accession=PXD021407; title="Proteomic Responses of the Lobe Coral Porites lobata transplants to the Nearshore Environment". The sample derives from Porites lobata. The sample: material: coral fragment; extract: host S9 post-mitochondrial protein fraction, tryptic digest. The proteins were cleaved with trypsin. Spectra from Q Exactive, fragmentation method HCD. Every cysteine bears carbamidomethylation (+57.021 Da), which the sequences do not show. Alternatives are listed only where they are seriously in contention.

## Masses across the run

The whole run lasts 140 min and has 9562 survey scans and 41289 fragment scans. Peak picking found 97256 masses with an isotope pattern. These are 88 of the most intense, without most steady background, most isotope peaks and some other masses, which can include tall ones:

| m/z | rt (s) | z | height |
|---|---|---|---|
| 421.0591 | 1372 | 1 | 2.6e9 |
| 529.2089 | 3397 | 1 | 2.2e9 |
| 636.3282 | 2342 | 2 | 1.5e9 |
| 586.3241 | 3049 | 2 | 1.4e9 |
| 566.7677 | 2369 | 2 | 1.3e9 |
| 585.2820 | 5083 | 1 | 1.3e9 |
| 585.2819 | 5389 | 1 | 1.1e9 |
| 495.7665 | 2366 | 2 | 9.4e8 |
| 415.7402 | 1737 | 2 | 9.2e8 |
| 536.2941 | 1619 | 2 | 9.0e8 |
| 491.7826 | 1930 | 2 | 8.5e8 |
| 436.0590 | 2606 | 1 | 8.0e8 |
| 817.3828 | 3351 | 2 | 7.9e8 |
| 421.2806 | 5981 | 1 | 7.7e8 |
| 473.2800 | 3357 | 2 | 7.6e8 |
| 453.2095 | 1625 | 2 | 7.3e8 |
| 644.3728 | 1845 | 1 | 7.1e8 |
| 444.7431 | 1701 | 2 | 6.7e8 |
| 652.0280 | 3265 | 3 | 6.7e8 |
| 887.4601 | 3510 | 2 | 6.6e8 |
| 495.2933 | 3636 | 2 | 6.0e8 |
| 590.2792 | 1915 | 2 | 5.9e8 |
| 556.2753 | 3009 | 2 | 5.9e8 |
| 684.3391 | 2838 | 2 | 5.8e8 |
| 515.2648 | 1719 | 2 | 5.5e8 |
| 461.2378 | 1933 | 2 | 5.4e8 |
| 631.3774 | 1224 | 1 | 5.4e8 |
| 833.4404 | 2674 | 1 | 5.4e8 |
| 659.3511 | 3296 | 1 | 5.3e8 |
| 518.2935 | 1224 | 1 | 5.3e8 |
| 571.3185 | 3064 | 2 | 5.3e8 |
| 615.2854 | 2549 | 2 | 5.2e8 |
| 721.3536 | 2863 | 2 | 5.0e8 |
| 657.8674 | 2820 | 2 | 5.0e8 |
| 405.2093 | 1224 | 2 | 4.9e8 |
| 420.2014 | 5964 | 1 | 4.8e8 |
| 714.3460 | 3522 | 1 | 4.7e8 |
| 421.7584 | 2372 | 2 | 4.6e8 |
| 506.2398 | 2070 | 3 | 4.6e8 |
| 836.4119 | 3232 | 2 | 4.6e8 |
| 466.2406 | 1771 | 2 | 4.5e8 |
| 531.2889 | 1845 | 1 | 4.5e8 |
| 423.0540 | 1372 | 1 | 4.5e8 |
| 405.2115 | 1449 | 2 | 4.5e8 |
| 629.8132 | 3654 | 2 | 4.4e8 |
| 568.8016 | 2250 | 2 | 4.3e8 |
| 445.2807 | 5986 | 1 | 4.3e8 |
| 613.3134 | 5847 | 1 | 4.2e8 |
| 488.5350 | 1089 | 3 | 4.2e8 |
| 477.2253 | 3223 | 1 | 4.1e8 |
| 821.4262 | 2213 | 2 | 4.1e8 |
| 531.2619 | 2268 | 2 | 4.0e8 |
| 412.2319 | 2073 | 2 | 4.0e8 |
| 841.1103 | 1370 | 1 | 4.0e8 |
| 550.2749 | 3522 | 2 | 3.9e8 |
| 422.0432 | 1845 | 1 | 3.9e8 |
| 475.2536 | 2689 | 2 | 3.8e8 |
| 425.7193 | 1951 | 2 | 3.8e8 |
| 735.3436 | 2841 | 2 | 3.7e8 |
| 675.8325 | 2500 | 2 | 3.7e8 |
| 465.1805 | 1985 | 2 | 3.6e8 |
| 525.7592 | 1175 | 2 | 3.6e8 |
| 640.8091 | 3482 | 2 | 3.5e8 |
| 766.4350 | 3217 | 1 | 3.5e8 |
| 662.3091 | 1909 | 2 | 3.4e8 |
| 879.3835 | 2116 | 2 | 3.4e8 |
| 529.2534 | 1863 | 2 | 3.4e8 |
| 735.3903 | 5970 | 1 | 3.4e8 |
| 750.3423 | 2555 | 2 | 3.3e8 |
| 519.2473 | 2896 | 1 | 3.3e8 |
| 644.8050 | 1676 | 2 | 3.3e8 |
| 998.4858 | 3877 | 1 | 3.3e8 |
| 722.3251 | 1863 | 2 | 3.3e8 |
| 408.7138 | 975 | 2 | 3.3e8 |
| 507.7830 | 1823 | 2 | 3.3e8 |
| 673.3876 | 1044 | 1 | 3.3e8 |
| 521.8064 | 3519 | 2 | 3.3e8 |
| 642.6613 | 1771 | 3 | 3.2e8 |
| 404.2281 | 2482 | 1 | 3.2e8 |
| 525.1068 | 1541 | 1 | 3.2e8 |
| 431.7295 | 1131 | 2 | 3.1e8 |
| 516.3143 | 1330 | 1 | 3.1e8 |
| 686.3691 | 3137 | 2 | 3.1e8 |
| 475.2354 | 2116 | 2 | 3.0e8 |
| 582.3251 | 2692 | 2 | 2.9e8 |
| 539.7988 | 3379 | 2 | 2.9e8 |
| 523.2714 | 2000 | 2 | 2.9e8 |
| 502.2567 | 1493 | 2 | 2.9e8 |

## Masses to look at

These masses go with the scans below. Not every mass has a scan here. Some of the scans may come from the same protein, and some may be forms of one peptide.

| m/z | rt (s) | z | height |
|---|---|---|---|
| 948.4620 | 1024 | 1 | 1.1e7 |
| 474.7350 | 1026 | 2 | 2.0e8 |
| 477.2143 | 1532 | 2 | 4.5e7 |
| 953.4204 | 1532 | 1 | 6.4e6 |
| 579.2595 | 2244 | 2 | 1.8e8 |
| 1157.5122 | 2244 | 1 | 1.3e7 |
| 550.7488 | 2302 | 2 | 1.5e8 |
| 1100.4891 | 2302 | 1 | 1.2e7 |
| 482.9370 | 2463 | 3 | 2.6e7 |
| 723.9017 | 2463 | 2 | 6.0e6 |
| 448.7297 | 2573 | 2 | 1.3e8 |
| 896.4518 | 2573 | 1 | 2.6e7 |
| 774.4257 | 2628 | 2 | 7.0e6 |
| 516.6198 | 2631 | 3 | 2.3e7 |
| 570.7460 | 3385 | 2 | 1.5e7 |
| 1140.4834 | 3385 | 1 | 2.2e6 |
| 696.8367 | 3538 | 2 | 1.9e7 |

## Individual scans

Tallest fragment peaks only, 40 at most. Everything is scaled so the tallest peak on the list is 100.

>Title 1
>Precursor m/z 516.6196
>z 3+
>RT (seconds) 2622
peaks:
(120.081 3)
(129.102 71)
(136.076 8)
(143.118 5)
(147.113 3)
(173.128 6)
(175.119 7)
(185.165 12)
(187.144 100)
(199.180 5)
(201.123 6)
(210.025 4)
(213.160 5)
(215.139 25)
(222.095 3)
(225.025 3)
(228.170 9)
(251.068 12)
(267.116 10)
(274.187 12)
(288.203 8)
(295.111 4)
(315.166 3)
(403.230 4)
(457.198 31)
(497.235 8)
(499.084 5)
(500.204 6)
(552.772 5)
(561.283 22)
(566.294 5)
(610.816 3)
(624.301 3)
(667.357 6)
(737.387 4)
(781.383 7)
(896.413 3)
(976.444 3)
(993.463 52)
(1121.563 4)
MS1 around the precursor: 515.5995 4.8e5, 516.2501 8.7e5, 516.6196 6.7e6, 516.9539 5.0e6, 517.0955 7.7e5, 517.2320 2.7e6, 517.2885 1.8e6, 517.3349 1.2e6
Sequence: TLIVKPDNTYEVR
Certainty: very high, 99%
Alternatives: n/a
Ion assignments:
- immonium Y, 136.08
- y1, 175.12
- internal IV-CO, 185.17
- a2, 187.14
- internal IV, 213.16
- b2, 215.14
- internal VK, 228.17
- y2, 274.19
- y3, 403.23
- y8++, 497.24
- y9-NH3++, 552.77
- y9++, 561.28
- y4, 566.29
- y10++, 610.82
- y11++, 667.36
- y6, 781.38
- y7, 896.41
- y8-NH3, 976.44
- y8, 993.46
- y9, 1121.56

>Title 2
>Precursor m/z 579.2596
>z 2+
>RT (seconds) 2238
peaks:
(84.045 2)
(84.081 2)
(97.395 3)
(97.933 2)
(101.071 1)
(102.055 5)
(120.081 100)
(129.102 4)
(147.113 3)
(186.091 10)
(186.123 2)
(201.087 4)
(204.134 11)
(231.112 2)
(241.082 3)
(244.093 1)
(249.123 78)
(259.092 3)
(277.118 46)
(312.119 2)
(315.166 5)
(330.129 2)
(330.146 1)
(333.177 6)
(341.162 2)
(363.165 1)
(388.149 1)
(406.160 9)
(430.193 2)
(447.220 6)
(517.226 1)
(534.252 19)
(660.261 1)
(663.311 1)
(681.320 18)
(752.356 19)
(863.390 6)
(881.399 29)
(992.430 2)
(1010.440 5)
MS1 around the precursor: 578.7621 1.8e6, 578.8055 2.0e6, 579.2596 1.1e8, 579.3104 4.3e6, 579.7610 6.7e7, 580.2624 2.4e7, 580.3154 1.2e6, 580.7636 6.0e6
Sequence: FEEAFSNEGK
Certainty: very high, 99%
Alternatives: n/a
Ion assignments:
- immonium E-H2O, 84.05
- immonium K-NH3, 84.08
- immonium E, 102.06
- immonium F, 120.08
- y1-H2O, 129.10
- y1, 147.11
- y2-H2O, 186.12
- internal EA, 201.09
- y2, 204.13
- internal EE-H2O, 241.08
- internal NE, 244.09
- a2, 249.12
- internal EE, 259.09
- b2, 277.12
- internal EEA-H2O, 312.12
- y3-H2O, 315.17
- internal EEA, 330.13
- y3, 333.18
- y6++, 341.16
- b3-H2O, 388.15
- b3, 406.16
- y4-NH3, 430.19
- y4, 447.22
- y5-NH3, 517.23
- y5, 534.25
- y6-H2O, 663.31
- y6, 681.32
- y7, 752.36
- y8-H2O, 863.39
- y8, 881.40
- y9-H2O, 992.43
- y9, 1010.44

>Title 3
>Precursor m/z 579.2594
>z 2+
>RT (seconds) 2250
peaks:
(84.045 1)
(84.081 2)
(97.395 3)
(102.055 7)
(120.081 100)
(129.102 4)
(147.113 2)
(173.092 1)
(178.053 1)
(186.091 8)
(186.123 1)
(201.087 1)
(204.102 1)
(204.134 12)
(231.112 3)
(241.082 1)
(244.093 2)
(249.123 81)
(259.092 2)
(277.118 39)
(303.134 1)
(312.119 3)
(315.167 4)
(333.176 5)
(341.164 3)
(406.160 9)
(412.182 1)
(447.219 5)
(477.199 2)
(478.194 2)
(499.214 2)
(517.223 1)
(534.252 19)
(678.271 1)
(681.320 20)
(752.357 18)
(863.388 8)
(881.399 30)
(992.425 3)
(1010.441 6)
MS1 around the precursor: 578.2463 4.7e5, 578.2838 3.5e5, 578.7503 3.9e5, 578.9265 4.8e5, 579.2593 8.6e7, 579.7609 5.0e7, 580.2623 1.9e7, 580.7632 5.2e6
Same precursor as scan 2 and at about the same time. Recurring here: scan 2's y3, y4, y5, y6, y6++, y7, y8 and y9.
Sequence: FEEAFSNEGK
Certainty: very high, 99%
Alternatives: n/a
Ion assignments:
- immonium E-H2O, 84.05
- immonium K-NH3, 84.08
- immonium E, 102.06
- immonium F, 120.08
- y1-H2O, 129.10
- y1, 147.11
- internal EA-CO, 173.09
- y2-H2O, 186.12
- internal EA, 201.09
- y2, 204.13
- internal EE-H2O, 241.08
- internal NE, 244.09
- a2, 249.12
- internal EE, 259.09
- b2, 277.12
- y3-H2O, 315.17
- y3, 333.18
- y6++, 341.16
- b3, 406.16
- y4, 447.22
- b4, 477.20
- internal FSNE, 478.19
- y5-NH3, 517.22
- y5, 534.25
- y6, 681.32
- y7, 752.36
- y8-H2O, 863.39
- y8, 881.40
- y9-H2O, 992.43
- y9, 1010.44

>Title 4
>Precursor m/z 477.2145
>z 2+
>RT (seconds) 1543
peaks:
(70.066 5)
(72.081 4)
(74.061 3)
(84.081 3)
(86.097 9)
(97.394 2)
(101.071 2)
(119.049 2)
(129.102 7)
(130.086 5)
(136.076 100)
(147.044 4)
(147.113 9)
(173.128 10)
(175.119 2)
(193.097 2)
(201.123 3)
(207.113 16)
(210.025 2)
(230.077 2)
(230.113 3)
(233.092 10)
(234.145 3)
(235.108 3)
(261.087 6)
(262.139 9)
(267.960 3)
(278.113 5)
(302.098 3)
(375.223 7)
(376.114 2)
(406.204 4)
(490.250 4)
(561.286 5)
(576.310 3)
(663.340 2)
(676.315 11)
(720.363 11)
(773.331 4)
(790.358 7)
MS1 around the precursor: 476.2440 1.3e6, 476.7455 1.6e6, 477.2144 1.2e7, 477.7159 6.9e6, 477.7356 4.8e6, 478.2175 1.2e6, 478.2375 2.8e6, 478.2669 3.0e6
Sequence: YNDADLDK
Certainty: very high, 99%
Alternatives: n/a
Ion assignments:
- immonium K-NH3, 84.08
- immonium L/I, 86.10
- y1-H2O, 129.10
- y1-NH3, 130.09
- immonium Y, 136.08
- y1, 147.11
- internal ND, 230.08
- b2-NH3, 261.09
- y2, 262.14
- b2, 278.11
- internal DAD, 302.10
- y3, 375.22
- b3-NH3, 376.11
- y4, 490.25
- y5, 561.29
- y6, 676.32
- y7-NH3, 773.33
- y7, 790.36

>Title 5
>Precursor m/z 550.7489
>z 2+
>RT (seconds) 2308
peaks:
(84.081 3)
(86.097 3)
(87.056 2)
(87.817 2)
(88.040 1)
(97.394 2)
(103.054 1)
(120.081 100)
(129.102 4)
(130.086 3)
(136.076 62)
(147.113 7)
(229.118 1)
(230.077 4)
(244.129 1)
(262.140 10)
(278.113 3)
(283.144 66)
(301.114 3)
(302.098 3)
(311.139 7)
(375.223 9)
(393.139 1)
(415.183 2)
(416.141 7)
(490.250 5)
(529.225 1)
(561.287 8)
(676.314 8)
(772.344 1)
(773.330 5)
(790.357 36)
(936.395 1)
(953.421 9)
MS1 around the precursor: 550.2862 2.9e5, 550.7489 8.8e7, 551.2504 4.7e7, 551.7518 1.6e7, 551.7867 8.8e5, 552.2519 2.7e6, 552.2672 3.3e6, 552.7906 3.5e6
Compared with scan 4, this peptide measures about 147.07 Da heavier. Recurring here: scan 4's y1, y2, y3, y4, y5, y6 and y7.
Sequence: FYNDADLDK
Certainty: very high, 99%
Alternatives: n/a
Ion assignments:
- immonium K-NH3, 84.08
- immonium L/I, 86.10
- immonium N, 87.06
- immonium D, 88.04
- immonium F, 120.08
- y1-H2O, 129.10
- y1-NH3, 130.09
- immonium Y, 136.08
- y1, 147.11
- internal DL, 229.12
- internal ND, 230.08
- y2-H2O, 244.13
- y2, 262.14
- internal YN, 278.11
- a2, 283.14
- internal NDA, 301.11
- internal DAD, 302.10
- b2, 311.14
- y3, 375.22
- internal YND, 393.14
- internal DADL, 415.18
- internal NDAD, 416.14
- y4, 490.25
- y5, 561.29
- y6, 676.31
- y7-H2O, 772.34
- y7-NH3, 773.33
- y7, 790.36
- y8-NH3, 936.40
- y8, 953.42

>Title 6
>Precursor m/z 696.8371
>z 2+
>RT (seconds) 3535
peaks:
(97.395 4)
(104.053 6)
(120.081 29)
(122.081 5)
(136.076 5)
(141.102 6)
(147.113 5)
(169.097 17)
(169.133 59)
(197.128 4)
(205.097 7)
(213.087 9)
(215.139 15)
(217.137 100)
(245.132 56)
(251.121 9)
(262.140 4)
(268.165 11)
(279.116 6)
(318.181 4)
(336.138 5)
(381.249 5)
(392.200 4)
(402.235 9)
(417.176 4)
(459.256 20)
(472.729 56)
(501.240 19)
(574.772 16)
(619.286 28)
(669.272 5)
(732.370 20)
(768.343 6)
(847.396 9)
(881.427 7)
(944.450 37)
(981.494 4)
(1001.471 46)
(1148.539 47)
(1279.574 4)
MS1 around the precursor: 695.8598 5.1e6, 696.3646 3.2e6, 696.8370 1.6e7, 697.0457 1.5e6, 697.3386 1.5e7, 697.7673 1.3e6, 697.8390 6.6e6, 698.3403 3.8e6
Sequence: IMFGPDICGPGTK
Certainty: very high, 99%
Alternatives: n/a
Ion assignments:
- immonium M, 104.05
- immonium F, 120.08
- y1, 147.11
- internal FG, 205.10
- internal PD, 213.09
- a2, 217.14
- b2, 245.13
- internal MF-CO, 251.12
- internal MF, 279.12
- internal MFG, 336.14
- b3, 392.20
- y4, 402.24
- internal FGPD, 417.18
- y5, 459.26
- y9++, 472.73
- y10++, 501.24
- y11++, 574.77
- y6, 619.29
- y7, 732.37
- y8, 847.40
- y9, 944.45
- y10, 1001.47
- y11, 1148.54
- y12, 1279.57

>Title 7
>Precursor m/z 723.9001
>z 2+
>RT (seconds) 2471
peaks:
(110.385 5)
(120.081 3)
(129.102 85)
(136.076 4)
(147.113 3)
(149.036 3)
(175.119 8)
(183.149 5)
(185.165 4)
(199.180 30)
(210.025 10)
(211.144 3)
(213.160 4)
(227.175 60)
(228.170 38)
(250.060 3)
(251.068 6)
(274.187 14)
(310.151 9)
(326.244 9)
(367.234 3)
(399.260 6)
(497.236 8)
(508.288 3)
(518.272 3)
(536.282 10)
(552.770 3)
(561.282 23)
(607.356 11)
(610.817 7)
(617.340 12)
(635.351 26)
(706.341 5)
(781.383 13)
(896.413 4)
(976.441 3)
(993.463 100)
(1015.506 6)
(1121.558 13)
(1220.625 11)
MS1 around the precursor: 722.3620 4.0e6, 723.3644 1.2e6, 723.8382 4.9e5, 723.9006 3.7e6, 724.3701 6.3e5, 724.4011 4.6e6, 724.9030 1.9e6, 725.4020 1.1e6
Against scan 1, this peptide measures about 101.05 Da lighter. The peaks in common include that scan's y2, y6, y7, y8, y8++, y9, y9++ and y10++.
Sequence: LIVKPDNTYEVR
Certainty: very high, 99%
Alternatives: n/a
Ion assignments:
- immonium Y, 136.08
- y1, 175.12
- internal IV-CO, 185.17
- a2, 199.18
- internal IV, 213.16
- b2, 227.18
- internal VK, 228.17
- y2, 274.19
- b3, 326.24
- y8++, 497.24
- y9-NH3++, 552.77
- y9++, 561.28
- y10++, 610.82
- y6, 781.38
- y7, 896.41
- y8-NH3, 976.44
- y8, 993.46
- y9, 1121.56
- y10, 1220.63

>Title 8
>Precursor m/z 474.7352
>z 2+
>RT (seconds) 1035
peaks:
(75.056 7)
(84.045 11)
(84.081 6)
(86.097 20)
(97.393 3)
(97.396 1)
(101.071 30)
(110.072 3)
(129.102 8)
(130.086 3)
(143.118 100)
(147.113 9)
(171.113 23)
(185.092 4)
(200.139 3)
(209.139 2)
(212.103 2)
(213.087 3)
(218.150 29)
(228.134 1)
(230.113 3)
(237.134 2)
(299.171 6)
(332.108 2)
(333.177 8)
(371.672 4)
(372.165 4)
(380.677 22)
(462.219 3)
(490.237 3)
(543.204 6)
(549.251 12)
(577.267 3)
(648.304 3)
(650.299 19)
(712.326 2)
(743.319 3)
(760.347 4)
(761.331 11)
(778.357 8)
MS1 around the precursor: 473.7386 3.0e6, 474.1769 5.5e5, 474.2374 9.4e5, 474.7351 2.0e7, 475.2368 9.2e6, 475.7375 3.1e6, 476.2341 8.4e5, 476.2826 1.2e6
Sequence: GIQTSEDAK
Certainty: very high, 99%
Alternatives: n/a
Ion assignments:
- immonium E-H2O, 84.05
- immonium K-NH3, 84.08
- immonium L/I, 86.10
- immonium Q, 101.07
- y1-H2O, 129.10
- y1-NH3, 130.09
- a2, 143.12
- y1, 147.11
- b2, 171.11
- y2-H2O, 200.14
- internal QT-H2O, 212.10
- y2, 218.15
- internal QT, 230.11
- b3, 299.17
- internal SED, 332.11
- y3, 333.18
- y7-H2O++, 380.68
- y4, 462.22
- y5, 549.25
- y6, 650.30
- y7-H2O, 760.35
- y7-NH3, 761.33
- y7, 778.36

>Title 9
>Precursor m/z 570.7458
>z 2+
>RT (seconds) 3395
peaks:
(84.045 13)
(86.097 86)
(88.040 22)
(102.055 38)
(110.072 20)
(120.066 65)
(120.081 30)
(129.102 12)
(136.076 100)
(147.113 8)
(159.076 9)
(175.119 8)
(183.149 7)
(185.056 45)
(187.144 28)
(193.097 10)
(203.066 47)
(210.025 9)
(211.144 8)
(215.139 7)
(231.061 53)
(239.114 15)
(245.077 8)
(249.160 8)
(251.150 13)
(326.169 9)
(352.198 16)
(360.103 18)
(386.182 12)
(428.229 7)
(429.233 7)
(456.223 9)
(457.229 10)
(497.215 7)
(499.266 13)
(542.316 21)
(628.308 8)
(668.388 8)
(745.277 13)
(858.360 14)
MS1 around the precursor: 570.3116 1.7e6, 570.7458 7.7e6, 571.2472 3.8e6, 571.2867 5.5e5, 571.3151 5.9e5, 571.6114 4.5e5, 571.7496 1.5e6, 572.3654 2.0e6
Sequence: DDEFTHLYT
Certainty: very high, 98%
Alternatives: n/a
Ion assignments:
- immonium E-H2O, 84.05
- immonium L/I, 86.10
- a1, 88.04
- y1-H2O, 102.06
- immonium H, 110.07
- y1, 120.07
- immonium F, 120.08
- immonium Y, 136.08
- a2, 203.07
- b2, 231.06
- internal TH, 239.11
- internal DE, 245.08
- internal HL, 251.15
- internal THL, 352.20
- b3, 360.10
- internal FTH, 386.18
- internal FTHL, 499.27
- b6, 745.28
- b7, 858.36

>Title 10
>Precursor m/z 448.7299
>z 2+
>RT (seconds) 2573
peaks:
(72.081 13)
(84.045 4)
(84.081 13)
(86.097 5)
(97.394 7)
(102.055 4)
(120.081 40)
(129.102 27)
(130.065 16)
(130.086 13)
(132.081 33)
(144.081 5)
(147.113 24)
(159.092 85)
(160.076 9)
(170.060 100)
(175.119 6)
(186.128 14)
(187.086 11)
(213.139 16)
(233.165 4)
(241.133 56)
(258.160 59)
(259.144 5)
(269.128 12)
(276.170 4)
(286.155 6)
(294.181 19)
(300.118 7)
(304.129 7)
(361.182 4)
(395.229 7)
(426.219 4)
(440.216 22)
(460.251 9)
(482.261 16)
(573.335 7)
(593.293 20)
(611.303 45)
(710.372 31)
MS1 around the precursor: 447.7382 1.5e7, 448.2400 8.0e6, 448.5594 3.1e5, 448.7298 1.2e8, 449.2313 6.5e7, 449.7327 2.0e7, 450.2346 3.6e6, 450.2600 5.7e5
Sequence: WVESTFK
Certainty: very high, 99%
Alternatives: n/a
Ion assignments:
- immonium V, 72.08
- immonium E-H2O, 84.05
- immonium K-NH3, 84.08
- immonium E, 102.06
- immonium F, 120.08
- y1-H2O, 129.10
- y1-NH3, 130.09
- y1, 147.11
- immonium W, 159.09
- a2, 258.16
- y2-H2O, 276.17
- b2, 286.16
- y2, 294.18
- y3, 395.23
- parent-NH3++, 440.22
- y4, 482.26
- y5-H2O, 593.29
- y5, 611.30
- y6, 710.37

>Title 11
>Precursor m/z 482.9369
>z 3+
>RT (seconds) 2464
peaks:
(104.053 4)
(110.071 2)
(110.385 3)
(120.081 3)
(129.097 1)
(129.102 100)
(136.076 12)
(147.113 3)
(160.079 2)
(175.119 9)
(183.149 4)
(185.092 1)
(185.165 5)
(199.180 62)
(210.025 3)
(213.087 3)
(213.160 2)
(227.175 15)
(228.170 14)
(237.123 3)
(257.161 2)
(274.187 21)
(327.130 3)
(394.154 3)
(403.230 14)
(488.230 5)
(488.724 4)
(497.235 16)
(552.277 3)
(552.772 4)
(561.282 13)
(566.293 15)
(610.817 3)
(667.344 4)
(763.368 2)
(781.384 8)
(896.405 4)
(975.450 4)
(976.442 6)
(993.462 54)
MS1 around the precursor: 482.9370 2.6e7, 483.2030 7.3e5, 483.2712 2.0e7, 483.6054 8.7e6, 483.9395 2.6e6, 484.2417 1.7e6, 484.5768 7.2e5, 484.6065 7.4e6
Same neutral mass as scan 7, in a different charge state and at about the same time. The peaks in common include that scan's y1, y2, y6, y7, y8, y8++, y9++ and y10++.
Sequence: LIVKPDNTYEVR
Certainty: very high, 99%
Alternatives: n/a
Ion assignments:
- immonium Y, 136.08
- y1, 175.12
- internal PD-CO, 185.09
- internal IV-CO, 185.17
- a2, 199.18
- internal PD, 213.09
- internal IV, 213.16
- b2, 227.18
- internal VK, 228.17
- y2-NH3, 257.16
- y2, 274.19
- internal PDN, 327.13
- y3, 403.23
- y8-H2O++, 488.23
- y8-NH3++, 488.72
- y8++, 497.24
- y9-H2O++, 552.28
- y9-NH3++, 552.77
- y9++, 561.28
- y4, 566.29
- y10++, 610.82
- y5, 667.34
- y6-H2O, 763.37
- y6, 781.38
- y7, 896.41
- y8-H2O, 975.45
- y8-NH3, 976.44
- y8, 993.46

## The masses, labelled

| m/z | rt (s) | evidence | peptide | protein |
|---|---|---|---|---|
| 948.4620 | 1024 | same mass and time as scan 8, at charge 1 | GIQTSEDAK | Calreticulin (A0ABN8MUR4) |
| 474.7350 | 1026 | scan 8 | GIQTSEDAK | Calreticulin (A0ABN8MUR4) |
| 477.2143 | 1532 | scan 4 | YNDADLDK | Calreticulin (A0ABN8MUR4) |
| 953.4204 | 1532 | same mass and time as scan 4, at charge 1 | YNDADLDK | Calreticulin (A0ABN8MUR4) |
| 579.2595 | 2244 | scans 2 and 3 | FEEAFSNEGK | Calreticulin (A0ABN8MUR4) |
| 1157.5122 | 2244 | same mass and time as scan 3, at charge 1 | FEEAFSNEGK | Calreticulin (A0ABN8MUR4) |
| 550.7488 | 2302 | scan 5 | FYNDADLDK | Calreticulin (A0ABN8MUR4) |
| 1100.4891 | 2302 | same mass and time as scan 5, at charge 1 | FYNDADLDK | Calreticulin (A0ABN8MUR4) |
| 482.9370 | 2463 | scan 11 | LIVKPDNTYEVR | Calreticulin (A0ABN8MUR4) |
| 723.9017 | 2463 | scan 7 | LIVKPDNTYEVR | Calreticulin (A0ABN8MUR4) |
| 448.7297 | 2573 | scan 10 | WVESTFK | Calreticulin (A0ABN8MUR4) |
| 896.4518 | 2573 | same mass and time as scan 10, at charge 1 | WVESTFK | Calreticulin (A0ABN8MUR4) |
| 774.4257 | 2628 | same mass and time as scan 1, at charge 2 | TLIVKPDNTYEVR | Calreticulin (A0ABN8MUR4) |
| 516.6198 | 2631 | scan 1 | TLIVKPDNTYEVR | Calreticulin (A0ABN8MUR4) |
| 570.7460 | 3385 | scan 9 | DDEFTHLYT | Calreticulin (A0ABN8MUR4) |
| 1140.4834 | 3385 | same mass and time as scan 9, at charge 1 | DDEFTHLYT | Calreticulin (A0ABN8MUR4) |
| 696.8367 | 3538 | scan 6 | IMFGPDICGPGTK | Calreticulin (A0ABN8MUR4) |

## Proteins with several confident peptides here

- Scans 1, 2, 3, 4, 5, 6, 7, 8, 9, 10 and 11: 9 peptides of Calreticulin (PLOB_00030976, A0ABN8MUR4). These scans cover residues 37-43, 57-74, 82-91, 132-144 and 167-187 of its 444 residues.